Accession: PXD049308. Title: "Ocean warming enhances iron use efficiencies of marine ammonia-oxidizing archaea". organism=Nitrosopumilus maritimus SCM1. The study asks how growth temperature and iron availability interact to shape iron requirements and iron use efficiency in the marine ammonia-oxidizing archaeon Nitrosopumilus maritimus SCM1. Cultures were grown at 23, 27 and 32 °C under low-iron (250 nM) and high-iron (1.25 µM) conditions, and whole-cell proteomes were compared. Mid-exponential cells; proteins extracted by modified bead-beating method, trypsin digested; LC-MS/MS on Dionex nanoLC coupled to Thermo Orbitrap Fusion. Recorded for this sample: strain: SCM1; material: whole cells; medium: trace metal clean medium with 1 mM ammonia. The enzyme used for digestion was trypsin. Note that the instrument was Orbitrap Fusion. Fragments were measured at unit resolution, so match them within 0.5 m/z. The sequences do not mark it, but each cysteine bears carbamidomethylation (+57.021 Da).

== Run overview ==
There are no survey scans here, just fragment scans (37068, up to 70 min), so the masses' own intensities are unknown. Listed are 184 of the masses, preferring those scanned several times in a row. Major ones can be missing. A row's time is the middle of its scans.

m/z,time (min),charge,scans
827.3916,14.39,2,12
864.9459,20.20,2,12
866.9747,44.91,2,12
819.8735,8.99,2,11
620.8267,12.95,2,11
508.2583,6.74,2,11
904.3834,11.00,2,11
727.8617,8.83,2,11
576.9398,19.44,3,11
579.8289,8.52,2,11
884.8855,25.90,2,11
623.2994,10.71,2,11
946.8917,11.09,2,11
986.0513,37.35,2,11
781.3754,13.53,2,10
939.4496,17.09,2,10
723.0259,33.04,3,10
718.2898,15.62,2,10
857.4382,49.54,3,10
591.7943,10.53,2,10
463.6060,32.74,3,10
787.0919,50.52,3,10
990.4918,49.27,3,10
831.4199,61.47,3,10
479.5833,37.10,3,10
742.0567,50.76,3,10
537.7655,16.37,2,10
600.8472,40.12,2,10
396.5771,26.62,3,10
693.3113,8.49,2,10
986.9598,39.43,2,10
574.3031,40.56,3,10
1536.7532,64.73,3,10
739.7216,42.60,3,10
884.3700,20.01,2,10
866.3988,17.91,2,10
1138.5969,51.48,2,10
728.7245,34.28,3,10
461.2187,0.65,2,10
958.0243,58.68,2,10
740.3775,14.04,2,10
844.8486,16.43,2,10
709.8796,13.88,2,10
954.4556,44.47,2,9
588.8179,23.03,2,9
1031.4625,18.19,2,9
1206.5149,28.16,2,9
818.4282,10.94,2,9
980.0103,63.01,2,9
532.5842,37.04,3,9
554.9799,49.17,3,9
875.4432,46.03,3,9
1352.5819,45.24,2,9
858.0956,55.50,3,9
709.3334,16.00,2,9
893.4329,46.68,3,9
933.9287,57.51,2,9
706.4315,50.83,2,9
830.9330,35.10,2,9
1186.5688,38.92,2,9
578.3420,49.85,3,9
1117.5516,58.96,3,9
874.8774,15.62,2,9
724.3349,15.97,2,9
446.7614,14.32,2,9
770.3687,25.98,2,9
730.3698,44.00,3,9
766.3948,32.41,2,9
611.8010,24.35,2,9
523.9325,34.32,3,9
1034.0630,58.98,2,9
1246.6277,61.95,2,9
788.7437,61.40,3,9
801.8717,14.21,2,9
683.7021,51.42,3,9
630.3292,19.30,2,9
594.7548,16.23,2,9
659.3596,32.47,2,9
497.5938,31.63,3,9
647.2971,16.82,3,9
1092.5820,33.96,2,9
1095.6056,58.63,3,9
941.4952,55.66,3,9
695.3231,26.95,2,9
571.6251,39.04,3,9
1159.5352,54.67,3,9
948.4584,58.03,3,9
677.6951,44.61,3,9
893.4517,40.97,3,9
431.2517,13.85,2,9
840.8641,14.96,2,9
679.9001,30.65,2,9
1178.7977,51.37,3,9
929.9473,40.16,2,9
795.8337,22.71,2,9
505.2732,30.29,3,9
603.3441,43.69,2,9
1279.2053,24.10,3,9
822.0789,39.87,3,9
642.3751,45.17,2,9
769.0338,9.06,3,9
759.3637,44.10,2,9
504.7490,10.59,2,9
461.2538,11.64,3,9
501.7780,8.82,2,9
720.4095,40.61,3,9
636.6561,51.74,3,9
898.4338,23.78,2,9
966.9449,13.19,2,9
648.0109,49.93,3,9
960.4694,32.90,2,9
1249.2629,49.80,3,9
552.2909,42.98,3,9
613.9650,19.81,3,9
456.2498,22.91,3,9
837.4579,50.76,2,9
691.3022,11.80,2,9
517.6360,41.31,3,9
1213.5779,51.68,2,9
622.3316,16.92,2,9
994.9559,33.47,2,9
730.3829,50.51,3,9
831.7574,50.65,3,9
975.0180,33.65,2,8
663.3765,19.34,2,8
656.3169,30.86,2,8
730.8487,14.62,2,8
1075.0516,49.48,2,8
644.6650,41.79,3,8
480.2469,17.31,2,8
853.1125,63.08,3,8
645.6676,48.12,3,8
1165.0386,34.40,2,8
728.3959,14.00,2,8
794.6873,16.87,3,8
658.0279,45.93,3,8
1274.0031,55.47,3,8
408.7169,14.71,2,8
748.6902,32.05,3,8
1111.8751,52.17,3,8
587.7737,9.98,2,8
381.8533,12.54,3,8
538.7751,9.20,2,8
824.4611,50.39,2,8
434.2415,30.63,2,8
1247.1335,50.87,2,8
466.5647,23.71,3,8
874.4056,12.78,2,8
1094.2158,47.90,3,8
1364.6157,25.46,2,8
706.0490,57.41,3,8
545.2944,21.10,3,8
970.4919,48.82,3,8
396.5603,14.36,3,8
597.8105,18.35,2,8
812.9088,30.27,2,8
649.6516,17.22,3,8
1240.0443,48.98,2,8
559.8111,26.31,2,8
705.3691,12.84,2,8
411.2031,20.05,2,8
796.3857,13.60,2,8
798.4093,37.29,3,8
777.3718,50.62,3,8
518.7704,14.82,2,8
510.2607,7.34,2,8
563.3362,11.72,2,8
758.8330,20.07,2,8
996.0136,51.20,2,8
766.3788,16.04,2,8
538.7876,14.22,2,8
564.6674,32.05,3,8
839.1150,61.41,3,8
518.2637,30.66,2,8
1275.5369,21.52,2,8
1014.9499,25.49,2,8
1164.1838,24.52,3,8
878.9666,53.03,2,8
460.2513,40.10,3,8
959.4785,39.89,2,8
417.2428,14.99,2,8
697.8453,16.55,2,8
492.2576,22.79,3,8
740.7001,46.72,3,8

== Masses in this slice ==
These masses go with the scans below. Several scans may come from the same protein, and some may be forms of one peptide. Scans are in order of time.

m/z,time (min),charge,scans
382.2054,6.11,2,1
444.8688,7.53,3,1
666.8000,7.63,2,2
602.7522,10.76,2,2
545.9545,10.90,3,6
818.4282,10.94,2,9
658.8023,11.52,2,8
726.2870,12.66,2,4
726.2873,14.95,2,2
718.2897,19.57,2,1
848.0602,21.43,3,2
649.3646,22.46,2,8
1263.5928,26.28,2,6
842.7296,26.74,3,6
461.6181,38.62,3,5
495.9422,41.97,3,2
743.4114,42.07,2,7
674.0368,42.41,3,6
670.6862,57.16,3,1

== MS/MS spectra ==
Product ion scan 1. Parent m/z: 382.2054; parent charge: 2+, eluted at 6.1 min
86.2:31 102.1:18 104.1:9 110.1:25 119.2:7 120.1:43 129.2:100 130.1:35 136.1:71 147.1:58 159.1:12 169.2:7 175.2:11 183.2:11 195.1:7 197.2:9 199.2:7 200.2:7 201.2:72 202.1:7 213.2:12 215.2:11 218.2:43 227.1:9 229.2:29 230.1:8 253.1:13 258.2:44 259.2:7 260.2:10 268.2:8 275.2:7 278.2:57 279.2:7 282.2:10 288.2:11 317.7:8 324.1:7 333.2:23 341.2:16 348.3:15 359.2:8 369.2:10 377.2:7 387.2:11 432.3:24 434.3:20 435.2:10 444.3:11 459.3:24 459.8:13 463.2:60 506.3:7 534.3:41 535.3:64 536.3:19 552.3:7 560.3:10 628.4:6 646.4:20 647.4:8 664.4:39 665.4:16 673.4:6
Ion assignments:
104.1	immonium M
129.2	y1-H2O
147.1	y1
201.2	a2
229.2	b2
260.2	y2-H2O
268.2	y5^2
278.2	y2
359.2	y3-H2O or a4
369.2	b4-H2O
377.2	y3
387.2	b4
434.3	y4
535.3	y5
536.3	y5 iso1
646.4	y6-H2O
664.4	y6
665.4	y6 iso1
Potential peptides:
- VETGVMK | very strong, 99%
From: Elongation factor 1-alpha (tuf, A9A3J8)

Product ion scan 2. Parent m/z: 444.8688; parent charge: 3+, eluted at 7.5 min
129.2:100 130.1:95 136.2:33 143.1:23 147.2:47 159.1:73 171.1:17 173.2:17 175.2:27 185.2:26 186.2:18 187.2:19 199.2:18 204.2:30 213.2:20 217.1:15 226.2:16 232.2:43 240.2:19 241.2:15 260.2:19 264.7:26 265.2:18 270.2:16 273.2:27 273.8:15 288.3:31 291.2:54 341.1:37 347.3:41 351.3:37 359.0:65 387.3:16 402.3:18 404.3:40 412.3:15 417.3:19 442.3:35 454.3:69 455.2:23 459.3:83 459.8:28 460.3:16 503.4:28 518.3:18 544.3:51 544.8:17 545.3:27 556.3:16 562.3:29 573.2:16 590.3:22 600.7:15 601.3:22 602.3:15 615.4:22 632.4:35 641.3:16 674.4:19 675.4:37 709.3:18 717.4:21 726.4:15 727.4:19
Ion assignments:
129.2	y1-H2O
136.2	immonium Y
147.2	y1
159.1	immonium W
173.2	b3^2
187.2	y2-NH3
199.2	b2-NH3
204.2	y2
273.2	y3-H2O
291.2	y3
347.3	b6^2
442.3	b4-NH3
454.3	y4
455.2	y4 iso1
459.3	b4
727.4	y6
Potential peptides:
- KSENM(+15.99)SWYSGK | very strong, 99%
From: Elongation factor 1-alpha (tuf, A9A3J8)

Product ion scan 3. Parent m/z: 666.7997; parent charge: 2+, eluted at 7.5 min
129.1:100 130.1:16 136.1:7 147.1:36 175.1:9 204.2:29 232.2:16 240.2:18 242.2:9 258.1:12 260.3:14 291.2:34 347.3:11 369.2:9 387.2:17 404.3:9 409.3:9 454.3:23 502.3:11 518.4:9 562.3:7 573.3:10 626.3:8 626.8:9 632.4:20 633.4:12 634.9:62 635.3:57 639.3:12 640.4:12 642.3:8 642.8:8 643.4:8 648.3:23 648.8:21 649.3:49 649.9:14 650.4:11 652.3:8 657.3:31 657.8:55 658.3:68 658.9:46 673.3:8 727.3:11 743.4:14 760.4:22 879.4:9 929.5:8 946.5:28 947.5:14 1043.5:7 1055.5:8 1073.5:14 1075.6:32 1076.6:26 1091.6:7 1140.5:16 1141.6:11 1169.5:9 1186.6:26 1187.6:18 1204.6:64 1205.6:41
The same neutral mass as scan 2, in a different charge state and at about the same time. The peaks in common include scan 2's b6^2, y1, y2, y3, y4 and y6.
Ion assignments:
129.1	y1-H2O
136.1	immonium Y
147.1	y1
204.2	y2
291.2	y3
347.3	b6^2
454.3	y4
640.4	y5
657.8	precursor-H2O^2
727.3	y6
879.4	b7
1169.5	b10-NH3
1186.6	b10
1187.6	b10 iso1
1204.6	y10
1205.6	y10 iso1
Potential peptides:
- KSENM(+15.99)SWYSGK | strong, 90%
- KESNM(+15.99)SWYSGK | very weak, 5%
From: Elongation factor 1-alpha (tuf, A9A3J8)

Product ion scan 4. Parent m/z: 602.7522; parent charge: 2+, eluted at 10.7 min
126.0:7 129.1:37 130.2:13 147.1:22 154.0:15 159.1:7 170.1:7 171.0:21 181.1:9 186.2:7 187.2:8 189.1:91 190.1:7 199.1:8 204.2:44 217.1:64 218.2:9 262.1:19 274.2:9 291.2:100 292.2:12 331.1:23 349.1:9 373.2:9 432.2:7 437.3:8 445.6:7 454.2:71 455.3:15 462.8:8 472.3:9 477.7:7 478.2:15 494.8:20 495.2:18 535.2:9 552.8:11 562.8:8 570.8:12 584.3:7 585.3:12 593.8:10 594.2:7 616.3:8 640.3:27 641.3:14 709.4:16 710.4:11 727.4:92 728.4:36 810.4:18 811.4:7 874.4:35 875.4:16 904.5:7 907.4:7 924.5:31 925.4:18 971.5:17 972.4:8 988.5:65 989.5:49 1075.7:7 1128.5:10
Against scan 2, this peptide measures about 128.09 Da lighter. The peaks in common include scan 2's y1, y2, y3, y4 and y6. Moved by the same mass: that scan's b4 to 331.1 (b3 here).
Ion assignments:
129.1	y1-H2O
147.1	y1
159.1	immonium W
186.2	y2-H2O
187.2	y2-NH3
189.1	a2
199.1	b2-H2O
204.2	y2
217.1	b2
274.2	y3-NH3
291.2	y3
331.1	b3
437.3	y4-NH3
454.2	y4
455.3	y4 iso1
478.2	b4
494.8	y8^2
593.8	precursor-H2O^2
640.3	y5
641.3	y5 iso1
709.4	y6-H2O
727.4	y6
728.4	y6 iso1
874.4	y7
875.4	y7 iso1
971.5	y8-NH3
972.4	y8-NH3 iso1
988.5	y8
989.5	y8 iso1
Potential peptides:
- SENM(+15.99)SWYSGK | very strong, 99%
From: Elongation factor 1-alpha (tuf, A9A3J8)

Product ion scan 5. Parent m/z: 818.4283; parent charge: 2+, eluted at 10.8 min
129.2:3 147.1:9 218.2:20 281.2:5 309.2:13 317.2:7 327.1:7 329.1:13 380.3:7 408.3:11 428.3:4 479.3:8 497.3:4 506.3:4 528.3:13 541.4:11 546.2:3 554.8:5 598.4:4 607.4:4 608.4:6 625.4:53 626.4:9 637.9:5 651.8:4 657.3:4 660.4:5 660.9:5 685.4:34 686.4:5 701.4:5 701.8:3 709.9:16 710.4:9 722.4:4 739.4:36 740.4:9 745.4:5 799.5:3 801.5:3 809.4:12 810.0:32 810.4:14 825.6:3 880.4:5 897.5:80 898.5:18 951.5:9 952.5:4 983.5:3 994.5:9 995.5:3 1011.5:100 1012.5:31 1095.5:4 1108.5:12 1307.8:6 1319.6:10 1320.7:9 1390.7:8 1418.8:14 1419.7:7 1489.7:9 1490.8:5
Ion assignments:
147.1	y1
218.2	y2
317.2	y3
329.1	b3
428.3	b4
506.3	b10^2
528.3	y5
541.4	b5
554.8	b11^2
598.4	b6
607.4	y6-H2O
608.4	y6-NH3
625.4	y6
626.4	y6 iso1
657.3	a7
660.4	b13^2
685.4	b7
686.4	b7 iso1
709.9	b14^2
722.4	y7-NH3
739.4	y7
745.4	b15^2
809.4	precursor-H2O^2
880.4	b9-NH3
897.5	b9
898.5	b9 iso1
951.5	y9
952.5	y9 iso1
983.5	a10
994.5	b10-NH3
995.5	b10-NH3 iso1
1011.5	b10
1012.5	b10 iso1
1095.5	y11
1108.5	b11
1307.8	y13
1319.6	b13
1320.7	b13 iso1
1390.7	a14
1418.8	b14
1419.7	b14 iso1
1489.7	b15
1490.8	b15 iso1
Potential peptides:
- RGDVLGSPDNPPNVAK | very strong, 99%
From: Elongation factor 1-alpha (tuf, A9A3J8)

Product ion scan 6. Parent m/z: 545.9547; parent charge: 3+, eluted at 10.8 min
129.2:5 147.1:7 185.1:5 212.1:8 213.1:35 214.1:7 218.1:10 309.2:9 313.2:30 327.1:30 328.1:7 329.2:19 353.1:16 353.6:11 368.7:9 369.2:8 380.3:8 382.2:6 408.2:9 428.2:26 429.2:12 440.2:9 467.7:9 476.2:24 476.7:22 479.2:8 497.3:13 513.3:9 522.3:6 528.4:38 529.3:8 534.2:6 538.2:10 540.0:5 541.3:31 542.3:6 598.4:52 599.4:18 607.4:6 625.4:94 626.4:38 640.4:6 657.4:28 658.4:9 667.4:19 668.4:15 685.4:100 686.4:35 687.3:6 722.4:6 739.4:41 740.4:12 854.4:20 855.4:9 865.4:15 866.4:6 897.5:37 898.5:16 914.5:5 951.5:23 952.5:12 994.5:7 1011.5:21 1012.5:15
The same neutral mass as scan 5, at another charge and at about the same time. Shared peaks include that scan's b9, b10, y1, y2, y5, y6, y7 and y9.
Ion assignments:
147.1	y1
218.1	y2
313.2	y6^2
329.2	b3
428.2	b4
440.2	b9-H2O^2
476.2	y9^2
497.3	b10-H2O^2
528.4	y5
529.3	y5 iso1
541.3	b5
542.3	b5 iso1
598.4	b6
599.4	b6 iso1
607.4	y6-H2O
625.4	y6
626.4	y6 iso1
657.4	a7
667.4	b7-H2O
685.4	b7
686.4	b7 iso1
722.4	y7-NH3
739.4	y7
854.4	y8
855.4	y8 iso1
897.5	b9
898.5	b9 iso1
951.5	y9
952.5	y9 iso1
994.5	b10-NH3
1011.5	b10
1012.5	b10 iso1
Potential peptides:
- RGDVLGSPDNPPNVAK | very strong, 99%
From: Elongation factor 1-alpha (tuf, A9A3J8)

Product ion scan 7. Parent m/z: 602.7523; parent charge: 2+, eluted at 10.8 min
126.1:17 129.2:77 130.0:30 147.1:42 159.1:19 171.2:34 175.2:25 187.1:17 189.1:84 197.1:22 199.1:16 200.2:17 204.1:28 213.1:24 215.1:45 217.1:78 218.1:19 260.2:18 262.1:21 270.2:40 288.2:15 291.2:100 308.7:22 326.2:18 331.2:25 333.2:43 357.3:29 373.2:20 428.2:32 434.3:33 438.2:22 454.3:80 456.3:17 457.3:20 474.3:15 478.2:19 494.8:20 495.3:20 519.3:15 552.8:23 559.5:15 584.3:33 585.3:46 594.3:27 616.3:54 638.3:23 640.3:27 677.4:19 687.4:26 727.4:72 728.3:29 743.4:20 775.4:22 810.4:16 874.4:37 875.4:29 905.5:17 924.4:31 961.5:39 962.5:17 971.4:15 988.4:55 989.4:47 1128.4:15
Same precursor as scan 4 and at about the same time. The peaks in common include that scan's y2, y3, y4, y5, y6, y7, y8 and y8^2.
Ion assignments:
129.2	y1-H2O
147.1	y1
159.1	immonium W
187.1	y2-NH3
189.1	a2
199.1	b2-H2O
204.1	y2
217.1	b2
291.2	y3
331.2	b3
454.3	y4
478.2	b4
494.8	y8^2
559.5	y9^2
640.3	y5
727.4	y6
728.3	y6 iso1
874.4	y7
988.4	y8
Potential peptides:
- SENM(+15.99)SWYSGK | very strong, 99%
From: Elongation factor 1-alpha (tuf, A9A3J8)

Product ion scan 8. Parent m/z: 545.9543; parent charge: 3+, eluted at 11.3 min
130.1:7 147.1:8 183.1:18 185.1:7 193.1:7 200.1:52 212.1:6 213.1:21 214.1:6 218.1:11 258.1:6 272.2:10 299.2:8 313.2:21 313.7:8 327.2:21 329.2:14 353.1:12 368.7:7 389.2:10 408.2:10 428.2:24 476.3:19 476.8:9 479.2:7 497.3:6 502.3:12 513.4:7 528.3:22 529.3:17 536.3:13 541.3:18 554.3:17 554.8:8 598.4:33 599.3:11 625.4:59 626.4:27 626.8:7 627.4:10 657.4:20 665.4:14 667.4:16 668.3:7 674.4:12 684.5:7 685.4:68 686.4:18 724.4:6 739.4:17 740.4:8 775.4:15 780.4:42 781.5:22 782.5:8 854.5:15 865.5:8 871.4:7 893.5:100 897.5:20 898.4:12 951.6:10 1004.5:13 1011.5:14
Same neutral mass as scan 5, at another charge and at about the same time. Recurring here: scan 5's b10, b11^2, y1, y2, y5, y6, y7 and y9.
Ion assignments:
130.1	y1-NH3
147.1	y1
200.1	y2-H2O
218.1	y2
313.2	y6^2
329.2	b3
428.2	b4
476.3	y9^2
497.3	b10-H2O^2
513.4	a5
528.3	y5
541.3	b5
554.8	b11^2
598.4	b6
599.3	b6 iso1
625.4	y6
626.4	y6 iso1
657.4	a7
667.4	b7-H2O
685.4	b7
686.4	b7 iso1
739.4	y7
782.5	b8
854.5	y8
897.5	b9
898.4	b9 iso1
951.6	y9
1011.5	b10
Potential peptides:
- RGDVLGSPDNPPNVAK | very strong, 99%
From: Elongation factor 1-alpha (tuf, A9A3J8)

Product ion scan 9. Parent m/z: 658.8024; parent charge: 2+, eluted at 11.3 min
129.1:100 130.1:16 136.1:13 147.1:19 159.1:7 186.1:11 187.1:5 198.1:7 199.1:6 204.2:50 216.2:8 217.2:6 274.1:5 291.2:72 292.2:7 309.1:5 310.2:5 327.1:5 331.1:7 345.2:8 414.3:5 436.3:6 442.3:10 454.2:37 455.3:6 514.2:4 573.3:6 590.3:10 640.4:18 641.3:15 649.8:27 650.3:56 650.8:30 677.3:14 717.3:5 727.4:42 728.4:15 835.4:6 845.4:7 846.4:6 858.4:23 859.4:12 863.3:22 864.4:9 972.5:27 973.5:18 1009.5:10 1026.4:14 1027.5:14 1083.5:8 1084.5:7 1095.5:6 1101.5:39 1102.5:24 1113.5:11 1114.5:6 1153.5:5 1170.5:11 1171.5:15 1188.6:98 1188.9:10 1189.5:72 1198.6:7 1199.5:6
Compared with scan 2, the neutral mass is about 15.99 Da lighter. The peaks in common include scan 2's y1, y2, y3, y4 and y6.
Ion assignments:
129.1	y1-H2O
136.1	immonium Y
147.1	y1
159.1	immonium W
186.1	y2-H2O
198.1	b2-H2O
204.2	y2
216.2	b2
274.1	y3-NH3
291.2	y3
327.1	b3-H2O
345.2	b3
436.3	y4-H2O
442.3	b4-NH3
454.2	y4
455.3	y4 iso1
573.3	b5-NH3
590.3	b5
640.4	y5
649.8	precursor-H2O^2
677.3	b6
727.4	y6
728.4	y6 iso1
835.4	a7
845.4	b7-H2O
858.4	y7
859.4	y7 iso1
863.3	b7
864.4	b7 iso1
972.5	y8
973.5	y8 iso1
1009.5	b8-NH3
1026.4	b8
1083.5	y9-H2O
1095.5	b9-H2O
1101.5	y9
1102.5	y9 iso1
1113.5	b9
1114.5	b9 iso1
1153.5	b10-NH3
1170.5	b10
1171.5	y10-NH3
1188.6	y10
Potential peptides:
- KSENMSWYSGK | very strong, 99%
From: Elongation factor 1-alpha (tuf, A9A3J8)

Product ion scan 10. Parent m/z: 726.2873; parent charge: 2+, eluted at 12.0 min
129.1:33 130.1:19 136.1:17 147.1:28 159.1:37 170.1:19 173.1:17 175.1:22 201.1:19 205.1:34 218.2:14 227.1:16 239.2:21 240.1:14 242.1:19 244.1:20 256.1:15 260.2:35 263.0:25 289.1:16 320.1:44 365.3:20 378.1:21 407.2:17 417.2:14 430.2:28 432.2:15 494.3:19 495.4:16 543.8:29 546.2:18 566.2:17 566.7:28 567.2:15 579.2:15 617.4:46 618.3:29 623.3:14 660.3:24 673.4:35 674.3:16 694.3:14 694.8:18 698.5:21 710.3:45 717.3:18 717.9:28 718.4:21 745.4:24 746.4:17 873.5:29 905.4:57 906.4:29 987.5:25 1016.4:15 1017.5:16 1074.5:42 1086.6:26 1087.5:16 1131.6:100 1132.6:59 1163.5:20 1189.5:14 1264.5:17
Ion assignments:
129.1	y1-H2O
136.1	immonium Y
147.1	y1
263.0	b2
365.3	y3
378.1	b3
494.3	y4
579.2	b5
623.3	y5
710.3	y6
717.3	precursor-H2O^2
873.5	y7
987.5	y8
1074.5	y9
1189.5	y10
Potential peptides:
- M(+15.99)DDSNYSEEAFK | very strong, 98%
From: Elongation factor 1-alpha (tuf, A9A3J8)

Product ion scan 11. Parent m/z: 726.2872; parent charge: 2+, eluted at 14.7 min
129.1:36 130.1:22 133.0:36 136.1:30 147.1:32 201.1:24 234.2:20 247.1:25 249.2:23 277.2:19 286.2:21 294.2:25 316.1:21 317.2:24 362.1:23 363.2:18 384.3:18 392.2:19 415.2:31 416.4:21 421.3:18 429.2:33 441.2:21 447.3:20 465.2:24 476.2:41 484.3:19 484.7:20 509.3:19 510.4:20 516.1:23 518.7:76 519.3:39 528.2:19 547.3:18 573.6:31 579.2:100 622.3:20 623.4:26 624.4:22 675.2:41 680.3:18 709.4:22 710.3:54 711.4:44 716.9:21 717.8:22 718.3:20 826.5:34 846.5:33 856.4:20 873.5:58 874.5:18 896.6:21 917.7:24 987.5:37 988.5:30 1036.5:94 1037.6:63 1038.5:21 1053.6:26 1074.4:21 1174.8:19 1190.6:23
The same precursor as scan 10, but 3 min later. Shared peaks include that scan's b5, y1, y5, y6, y7, y8 and y9.
Ion assignments:
129.1	y1-H2O
136.1	immonium Y
147.1	y1
277.2	y2-NH3
294.2	y2
465.2	b4
579.2	b5
623.4	y5
710.3	y6
873.5	y7
874.5	y7 iso1
987.5	y8
1074.4	y9
Potential peptides:
- M(+15.99)DDSNYSEEAFK | very strong, 99%
From: Elongation factor 1-alpha (tuf, A9A3J8)

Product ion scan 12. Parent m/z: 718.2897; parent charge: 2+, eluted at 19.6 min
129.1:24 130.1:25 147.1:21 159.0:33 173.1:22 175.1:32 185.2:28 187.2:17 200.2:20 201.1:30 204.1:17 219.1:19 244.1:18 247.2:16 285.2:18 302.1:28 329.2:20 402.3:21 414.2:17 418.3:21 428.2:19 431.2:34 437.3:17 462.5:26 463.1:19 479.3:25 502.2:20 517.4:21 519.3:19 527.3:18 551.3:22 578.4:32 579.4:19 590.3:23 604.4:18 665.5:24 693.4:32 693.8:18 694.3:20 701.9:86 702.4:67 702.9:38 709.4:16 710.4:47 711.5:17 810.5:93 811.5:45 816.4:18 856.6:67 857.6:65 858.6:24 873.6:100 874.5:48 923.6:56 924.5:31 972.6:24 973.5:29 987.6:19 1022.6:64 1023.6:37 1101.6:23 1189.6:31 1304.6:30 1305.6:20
Against scan 11, the neutral mass is about 15.99 Da lighter. Recurring here: that scan's y1, y6, y7 and y8.
Ion assignments:
129.1	y1-H2O
130.1	y1-NH3
147.1	y1
219.1	a2
247.2	b2
431.2	b4-H2O
437.3	y7^2
710.4	y6
711.5	y6 iso1
873.6	y7
874.5	y7 iso1
987.6	y8
1189.6	y10
1304.6	y11
1305.6	y11 iso1
Potential peptides:
- MDDSNYSEEAFK | very strong, 99%
From: Elongation factor 1-alpha (tuf, A9A3J8)

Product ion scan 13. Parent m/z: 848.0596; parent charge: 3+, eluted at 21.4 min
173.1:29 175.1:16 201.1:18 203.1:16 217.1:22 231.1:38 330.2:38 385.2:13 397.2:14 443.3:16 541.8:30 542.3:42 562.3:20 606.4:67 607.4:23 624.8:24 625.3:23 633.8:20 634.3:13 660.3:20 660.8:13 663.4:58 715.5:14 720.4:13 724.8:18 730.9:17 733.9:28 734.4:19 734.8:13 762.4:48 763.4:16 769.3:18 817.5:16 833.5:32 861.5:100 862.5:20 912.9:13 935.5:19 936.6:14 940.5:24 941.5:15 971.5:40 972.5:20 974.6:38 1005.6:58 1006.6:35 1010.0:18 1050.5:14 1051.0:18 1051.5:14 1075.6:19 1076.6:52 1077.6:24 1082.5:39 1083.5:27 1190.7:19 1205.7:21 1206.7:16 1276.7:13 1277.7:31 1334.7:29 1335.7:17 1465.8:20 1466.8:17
Ion assignments:
173.1	a2
175.1	y1
201.1	b2
330.2	b3
541.8	b9^2
606.4	y5
607.4	y5 iso1
624.8	b11-H2O^2
633.8	b11^2
660.3	b12-H2O^2
730.9	y14^2
733.9	b13^2
769.3	b14^2
833.5	y7
935.5	b8
936.6	b8 iso1
1005.6	y9
1006.6	y9 iso1
1076.6	y10
1077.6	y10 iso1
1082.5	b9
1083.5	b9 iso1
1205.7	y11
1206.7	y11 iso1
1276.7	y12
Potential peptides:
- SIETHHTEM(+15.99)PSAEAGDNIGFNLR | very strong, 99%
From: Elongation factor 1-alpha (tuf, A9A3J8)

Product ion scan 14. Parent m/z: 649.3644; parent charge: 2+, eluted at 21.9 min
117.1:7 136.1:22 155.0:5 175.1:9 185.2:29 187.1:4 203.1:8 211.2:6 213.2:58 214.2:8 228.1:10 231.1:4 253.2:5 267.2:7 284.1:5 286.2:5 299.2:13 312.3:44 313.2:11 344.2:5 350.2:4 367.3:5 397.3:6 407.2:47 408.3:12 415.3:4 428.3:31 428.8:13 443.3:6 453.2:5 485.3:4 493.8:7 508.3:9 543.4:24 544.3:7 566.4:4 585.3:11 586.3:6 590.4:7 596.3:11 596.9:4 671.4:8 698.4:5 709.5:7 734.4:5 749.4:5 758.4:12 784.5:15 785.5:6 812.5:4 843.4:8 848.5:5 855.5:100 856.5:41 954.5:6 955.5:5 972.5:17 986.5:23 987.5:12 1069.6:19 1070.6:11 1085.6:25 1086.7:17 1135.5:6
Ion assignments:
185.2	a2
213.2	b2
312.3	b3
415.3	a4
428.3	y9^2 or y4-H2O
443.3	b4
493.8	y10^2
543.4	y5
544.3	y5 iso1
596.3	y6-H2O
671.4	y7
758.4	y8
855.5	y9
856.5	y9 iso1
986.5	y10
987.5	y10 iso1
1085.6	y11
1086.7	y11 iso1
Potential peptides:
- IVVMPSGAPGEIK | very strong, 99%
From: Elongation factor 1-alpha (tuf, A9A3J8)

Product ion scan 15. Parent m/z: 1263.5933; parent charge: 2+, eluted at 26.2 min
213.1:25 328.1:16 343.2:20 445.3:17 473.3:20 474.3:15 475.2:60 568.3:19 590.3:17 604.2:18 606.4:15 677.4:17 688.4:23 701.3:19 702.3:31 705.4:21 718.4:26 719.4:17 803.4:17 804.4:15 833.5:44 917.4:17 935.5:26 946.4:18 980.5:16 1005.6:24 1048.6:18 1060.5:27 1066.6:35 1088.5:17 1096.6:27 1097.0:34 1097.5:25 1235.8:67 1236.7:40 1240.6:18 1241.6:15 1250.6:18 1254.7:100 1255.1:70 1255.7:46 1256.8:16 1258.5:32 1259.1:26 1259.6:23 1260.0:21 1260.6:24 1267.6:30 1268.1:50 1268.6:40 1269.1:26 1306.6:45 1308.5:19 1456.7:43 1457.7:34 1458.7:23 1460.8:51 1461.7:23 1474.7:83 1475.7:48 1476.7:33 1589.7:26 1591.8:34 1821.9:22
Against scan 13, this peptide measures about 15.98 Da lighter. Recurring here: scan 13's b8, y5, y7 and y9. Moved by the same mass: that scan's b9 to 1066.6.
Ion assignments:
568.3	b5
606.4	y5
677.4	a6
705.4	b6
833.5	y7
917.4	b8-H2O
935.5	b8
1005.6	y9
1048.6	b9-H2O or y19^2
1066.6	b9
1250.6	b11
1254.7	precursor-H2O^2
1460.8	y14
1461.7	y14 iso1
1591.8	y15
1821.9	y17
Potential peptides:
- SIETHHTEMPSAEAGDNIGFNLR | strong, 90%
From: Elongation factor 1-alpha (tuf, A9A3J8)

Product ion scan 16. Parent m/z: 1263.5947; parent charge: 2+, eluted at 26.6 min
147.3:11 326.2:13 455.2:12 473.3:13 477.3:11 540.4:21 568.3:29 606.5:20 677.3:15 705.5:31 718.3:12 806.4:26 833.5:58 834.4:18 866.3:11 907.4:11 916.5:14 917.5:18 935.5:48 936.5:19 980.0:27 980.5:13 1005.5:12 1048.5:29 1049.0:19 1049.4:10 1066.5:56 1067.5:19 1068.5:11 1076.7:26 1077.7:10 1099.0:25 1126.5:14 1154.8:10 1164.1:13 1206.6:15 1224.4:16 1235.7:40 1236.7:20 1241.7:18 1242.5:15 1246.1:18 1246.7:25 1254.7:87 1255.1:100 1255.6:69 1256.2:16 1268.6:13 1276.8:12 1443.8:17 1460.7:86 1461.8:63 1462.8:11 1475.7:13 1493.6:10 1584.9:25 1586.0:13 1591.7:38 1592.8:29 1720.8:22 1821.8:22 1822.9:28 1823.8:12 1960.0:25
The same precursor as scan 15 and at about the same time. Recurring here: that scan's b8, b9, y5, y7, y9, y14, y15 and y17.
Ion assignments:
540.4	a5
568.3	b5
606.5	y5
677.3	a6
705.5	b6
806.4	b7
833.5	y7
834.4	y7 iso1
907.4	a8
917.5	b8-H2O
935.5	b8
936.5	b8 iso1
980.0	y18^2
1005.5	y9
1048.5	b9-H2O
1066.5	b9
1067.5	b9 iso1
1076.7	y10
1077.7	y10 iso1
1099.0	y20^2
1254.7	precursor-H2O^2
1276.8	y12
1443.8	y14-NH3
1460.7	y14
1461.8	y14 iso1
1591.7	y15
1592.8	y15 iso1
1720.8	y16
1821.8	y17
1822.9	y17 iso1
1960.0	b19-H2O
Potential peptides:
- SIETHHTEMPSAEAGDNIGFNLR | very strong, 99%
From: Elongation factor 1-alpha (tuf, A9A3J8)

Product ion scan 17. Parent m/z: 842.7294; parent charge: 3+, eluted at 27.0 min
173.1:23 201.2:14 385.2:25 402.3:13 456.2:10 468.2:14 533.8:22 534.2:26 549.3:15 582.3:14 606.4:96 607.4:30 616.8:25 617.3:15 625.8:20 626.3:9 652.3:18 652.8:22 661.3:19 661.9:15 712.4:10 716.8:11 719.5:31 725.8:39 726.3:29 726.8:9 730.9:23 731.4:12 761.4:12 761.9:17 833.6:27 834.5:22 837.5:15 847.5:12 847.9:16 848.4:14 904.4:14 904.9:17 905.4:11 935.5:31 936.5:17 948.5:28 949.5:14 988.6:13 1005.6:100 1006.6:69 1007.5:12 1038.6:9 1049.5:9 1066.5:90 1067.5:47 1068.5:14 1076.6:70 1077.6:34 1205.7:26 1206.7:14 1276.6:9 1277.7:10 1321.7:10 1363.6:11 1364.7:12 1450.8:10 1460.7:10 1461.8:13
The same neutral mass as scan 15, at another charge. The peaks in common include that scan's b8, b9, y5, y7, y9 and y14.
Ion assignments:
173.1	a2
201.2	b2
402.3	y3
468.2	b8^2
533.8	b9^2
549.3	y4
582.3	b10^2
606.4	y5
607.4	y5 iso1
616.8	b11-H2O^2
625.8	b11^2
661.3	b12^2
716.8	b13-H2O^2
719.5	y6
725.8	b13^2
730.9	y14^2
761.4	b14^2
833.6	y7
847.5	b16^2
904.4	b17^2
935.5	b8
936.5	b8 iso1
948.5	y8
949.5	y8 iso1
988.6	y9-NH3
1005.6	y9
1006.6	y9 iso1
1038.6	a9
1066.5	b9
1067.5	b9 iso1
1076.6	y10
1077.6	y10 iso1
1205.7	y11
1206.7	y11 iso1
1276.6	y12
1321.7	b12
1363.6	y13
1450.8	b13
1460.7	y14
Potential peptides:
- SIETHHTEMPSAEAGDNIGFNLR | very strong, 99%
From: Elongation factor 1-alpha (tuf, A9A3J8)

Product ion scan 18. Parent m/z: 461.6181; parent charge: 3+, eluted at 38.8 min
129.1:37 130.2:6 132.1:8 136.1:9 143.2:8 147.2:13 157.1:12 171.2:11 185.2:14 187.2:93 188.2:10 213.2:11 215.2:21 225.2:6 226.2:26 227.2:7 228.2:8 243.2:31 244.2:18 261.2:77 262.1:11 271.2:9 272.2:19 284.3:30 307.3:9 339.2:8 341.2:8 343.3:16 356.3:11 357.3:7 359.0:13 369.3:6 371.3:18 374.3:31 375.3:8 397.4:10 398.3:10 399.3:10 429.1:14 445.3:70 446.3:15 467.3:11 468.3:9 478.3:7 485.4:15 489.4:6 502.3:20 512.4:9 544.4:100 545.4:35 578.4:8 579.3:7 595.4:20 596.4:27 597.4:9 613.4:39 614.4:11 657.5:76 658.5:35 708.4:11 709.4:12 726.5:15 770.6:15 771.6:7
Ion assignments:
129.1	y1-H2O
147.2	y1
187.2	a2
215.2	b2
243.2	y2-H2O
261.2	y2
272.2	b3
307.3	b6^2
343.3	a4
356.3	y3-H2O
371.3	b4
374.3	y3
375.3	y3 iso1
445.3	y4
446.3	y4 iso1
467.3	b5-H2O
485.4	b5
544.4	y5
545.4	y5 iso1
595.4	b6-H2O
613.4	b6
614.4	b6 iso1
657.5	y6
658.5	y6 iso1
708.4	b7-H2O
726.5	b7
770.6	y7
771.6	y7 iso1
Potential peptides:
- TLGVNQLIVAINK | very strong, 99%
From: Elongation factor 1-alpha (tuf, A9A3J8)

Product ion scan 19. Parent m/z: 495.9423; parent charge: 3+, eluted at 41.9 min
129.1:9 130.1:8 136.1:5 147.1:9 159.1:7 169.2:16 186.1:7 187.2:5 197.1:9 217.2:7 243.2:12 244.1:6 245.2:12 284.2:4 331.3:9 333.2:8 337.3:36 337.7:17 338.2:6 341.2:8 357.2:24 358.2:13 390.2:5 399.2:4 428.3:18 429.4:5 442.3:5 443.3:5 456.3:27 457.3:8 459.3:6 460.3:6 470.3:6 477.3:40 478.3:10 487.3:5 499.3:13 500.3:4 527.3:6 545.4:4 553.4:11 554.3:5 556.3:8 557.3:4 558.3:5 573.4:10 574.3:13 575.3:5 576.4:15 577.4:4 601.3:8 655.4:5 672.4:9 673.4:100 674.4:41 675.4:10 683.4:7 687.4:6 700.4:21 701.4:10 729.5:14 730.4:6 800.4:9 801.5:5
Ion assignments:
129.1	y1-H2O
147.1	y1
159.1	immonium W
243.2	b2
333.2	y2
337.3	y6^2
357.2	b3
390.2	y3
428.3	a4
456.3	b4
457.3	b4 iso1
459.3	y4-H2O
477.3	y4
478.3	y4 iso1
553.4	b5
554.3	b5 iso1
556.3	y10-H2O^2
576.4	y5
655.4	y6-H2O
673.4	y6
674.4	y6 iso1
683.4	b6-NH3
700.4	b6
701.4	b6 iso1
Potential peptides:
- LENVPFIPVSGWK | very strong, 99%
From: Elongation factor 1-alpha (tuf, A9A3J8)

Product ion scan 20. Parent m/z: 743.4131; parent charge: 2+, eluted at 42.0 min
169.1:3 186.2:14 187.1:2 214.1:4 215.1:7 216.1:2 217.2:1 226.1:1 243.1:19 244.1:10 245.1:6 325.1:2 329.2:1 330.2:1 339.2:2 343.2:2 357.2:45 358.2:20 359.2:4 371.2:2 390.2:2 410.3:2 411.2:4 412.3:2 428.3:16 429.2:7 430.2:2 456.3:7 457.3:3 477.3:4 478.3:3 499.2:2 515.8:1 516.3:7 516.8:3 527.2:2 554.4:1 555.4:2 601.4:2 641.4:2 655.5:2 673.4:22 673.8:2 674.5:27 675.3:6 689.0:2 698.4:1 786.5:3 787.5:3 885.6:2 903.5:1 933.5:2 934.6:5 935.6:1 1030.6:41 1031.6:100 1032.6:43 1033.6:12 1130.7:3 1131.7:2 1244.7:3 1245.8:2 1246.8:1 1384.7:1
The same neutral mass as scan 19, in a different charge state and at about the same time. The peaks in common include scan 19's b2, b3, b4, y3, y4 and y6.
Ion assignments:
215.1	a2
243.1	b2
339.2	b3-H2O
357.2	b3
390.2	y3
428.3	a4
456.3	b4
477.3	y4
673.4	y6
786.5	y7
933.5	y8
1030.6	y9
Potential peptides:
- LENVPFIPVSGWK | very strong, 99%
From: Elongation factor 1-alpha (tuf, A9A3J8)

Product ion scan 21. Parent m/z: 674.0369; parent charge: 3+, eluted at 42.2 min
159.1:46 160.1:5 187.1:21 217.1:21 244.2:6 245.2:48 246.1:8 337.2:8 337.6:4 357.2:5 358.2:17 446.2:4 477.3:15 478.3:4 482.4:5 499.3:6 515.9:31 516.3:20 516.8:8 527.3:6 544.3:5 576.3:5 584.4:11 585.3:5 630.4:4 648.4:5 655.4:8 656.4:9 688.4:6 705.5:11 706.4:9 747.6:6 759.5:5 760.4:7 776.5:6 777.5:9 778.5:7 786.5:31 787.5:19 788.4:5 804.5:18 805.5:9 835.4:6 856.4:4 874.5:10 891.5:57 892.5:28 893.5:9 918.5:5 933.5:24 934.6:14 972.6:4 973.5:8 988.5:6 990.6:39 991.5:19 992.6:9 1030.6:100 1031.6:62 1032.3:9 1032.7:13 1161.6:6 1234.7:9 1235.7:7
Against scan 20, the neutral mass is about 534.28 Da heavier. Shared peaks include scan 20's y4, y7, y8 and y9. Moved by the same mass: that scan's b2 to 777.5 (b7 here), b3 to 891.5 (b8 here), b4 to 990.6 (b9 here).
Ion assignments:
159.1	immonium W
187.1	b2
244.2	b3
337.2	y6^2
446.2	b8^2
477.3	y4
478.3	y4 iso1
515.9	y9^2
544.3	b10^2
576.3	y5
630.4	b6-H2O
648.4	b6
655.4	y6-H2O
656.4	y6-NH3
759.5	b7-H2O
760.4	b7-NH3
777.5	b7
786.5	y7
787.5	y7 iso1
874.5	b8-NH3
891.5	b8
892.5	b8 iso1
933.5	y8
934.6	y8 iso1
973.5	b9-NH3
990.6	b9
991.5	b9 iso1
1030.6	y9
1031.6	y9 iso1
1234.7	b11
1235.7	b11 iso1
Potential peptides:
- SVGYKLENVPFIPVSGWK | very strong, 99%
From: Elongation factor 1-alpha (tuf, A9A3J8)

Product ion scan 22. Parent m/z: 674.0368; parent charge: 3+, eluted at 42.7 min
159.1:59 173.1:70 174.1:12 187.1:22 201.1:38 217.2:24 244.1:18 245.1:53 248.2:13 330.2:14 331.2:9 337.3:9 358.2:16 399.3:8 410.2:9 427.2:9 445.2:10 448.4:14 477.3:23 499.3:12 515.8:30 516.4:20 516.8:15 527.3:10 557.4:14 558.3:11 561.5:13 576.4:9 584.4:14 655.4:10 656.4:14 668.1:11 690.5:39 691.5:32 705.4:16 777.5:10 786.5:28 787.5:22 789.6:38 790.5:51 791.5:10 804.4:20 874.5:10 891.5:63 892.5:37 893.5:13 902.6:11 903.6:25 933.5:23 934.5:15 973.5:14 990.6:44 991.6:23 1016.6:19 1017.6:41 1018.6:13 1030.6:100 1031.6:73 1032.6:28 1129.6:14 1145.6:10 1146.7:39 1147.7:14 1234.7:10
The same precursor as scan 21 and at about the same time. Recurring here: scan 21's b11, y4, y5, y6^2, y7, y8, y9 and y9^2.
Ion assignments:
159.1	immonium W
187.1	b2
244.1	b3
337.3	y6^2
477.3	y4
515.8	y9^2
576.4	y5
655.4	y6-H2O
656.4	y6-NH3
668.1	precursor-H2O^3
777.5	b7
786.5	y7
874.5	b8-NH3
891.5	b8
892.5	b8 iso1
933.5	y8
934.5	y8 iso1
973.5	b9-NH3
990.6	b9
991.6	b9 iso1
1030.6	y9
1031.6	y9 iso1
1129.6	y10
1234.7	b11
Potential peptides:
- SVGYKLENVPFIPVSGWK | very strong, 99%
From: Elongation factor 1-alpha (tuf, A9A3J8)

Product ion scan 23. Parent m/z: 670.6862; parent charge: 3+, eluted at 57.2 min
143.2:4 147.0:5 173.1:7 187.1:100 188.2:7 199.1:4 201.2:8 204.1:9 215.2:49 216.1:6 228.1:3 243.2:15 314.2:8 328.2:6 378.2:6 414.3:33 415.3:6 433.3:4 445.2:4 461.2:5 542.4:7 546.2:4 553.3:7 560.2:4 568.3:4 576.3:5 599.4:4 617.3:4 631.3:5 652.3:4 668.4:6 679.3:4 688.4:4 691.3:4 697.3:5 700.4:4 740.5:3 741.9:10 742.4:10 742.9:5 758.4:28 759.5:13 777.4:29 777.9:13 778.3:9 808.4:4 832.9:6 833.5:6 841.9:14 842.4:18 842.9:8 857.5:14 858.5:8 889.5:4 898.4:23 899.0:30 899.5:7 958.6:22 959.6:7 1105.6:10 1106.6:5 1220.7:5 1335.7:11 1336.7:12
Ion assignments:
147.0	y1
187.1	a2
204.1	y2
215.2	b2
328.2	b3
414.3	y4
415.3	y4 iso1
542.4	y5
553.3	y10^2
568.3	b10-H2O^2
668.4	y12^2
740.5	y7-H2O
741.9	y13^2
758.4	y7
759.5	y7 iso1
777.4	y14^2
832.9	y15-H2O^2
841.9	y15^2
857.5	y8
858.5	y8 iso1
889.5	y16-H2O^2
898.4	y16^2
958.6	y9
959.6	y9 iso1
1105.6	y10
1106.6	y10 iso1
1220.7	y11
1335.7	y12
Potential peptides:
- TLLEAFDDFTVSEKPIGK | very strong, 99%
From: Elongation factor 1-alpha (tuf, A9A3J8)

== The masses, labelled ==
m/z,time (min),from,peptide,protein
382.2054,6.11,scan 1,VETGVMK,tuf
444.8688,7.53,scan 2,KSENM(+15.99)SWYSGK,tuf
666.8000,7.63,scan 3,KSENM(+15.99)SWYSGK,tuf
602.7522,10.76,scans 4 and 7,SENM(+15.99)SWYSGK,tuf
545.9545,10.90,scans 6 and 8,RGDVLGSPDNPPNVAK,tuf
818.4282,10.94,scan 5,RGDVLGSPDNPPNVAK,tuf
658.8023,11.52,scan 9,KSENMSWYSGK,tuf
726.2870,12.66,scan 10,M(+15.99)DDSNYSEEAFK,tuf
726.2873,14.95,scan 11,M(+15.99)DDSNYSEEAFK,tuf
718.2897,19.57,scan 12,MDDSNYSEEAFK,tuf
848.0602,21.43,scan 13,SIETHHTEM(+15.99)PSAEAGDNIGFNLR,tuf
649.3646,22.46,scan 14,IVVMPSGAPGEIK,tuf
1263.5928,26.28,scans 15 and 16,SIETHHTEMPSAEAGDNIGFNLR,tuf
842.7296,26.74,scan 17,SIETHHTEMPSAEAGDNIGFNLR,tuf
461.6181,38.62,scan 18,TLGVNQLIVAINK,tuf
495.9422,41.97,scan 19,LENVPFIPVSGWK,tuf
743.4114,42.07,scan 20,LENVPFIPVSGWK,tuf
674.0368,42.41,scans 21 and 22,SVGYKLENVPFIPVSGWK,tuf
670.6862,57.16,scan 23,TLLEAFDDFTVSEKPIGK,tuf

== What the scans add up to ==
- Scans 1, 2, 3, 4, 5, 6, 7, 8, 9, 10, 11, 12, 13, 14, 15, 16, 17, 18, 19, 20, 21, 22 and 23: 11 peptides of Elongation factor 1-alpha (tuf, A9A3J8). These scans cover residues 142-166, 178-195, 202-230, 253-259, 264-299 and 308-323 of its 432 residues.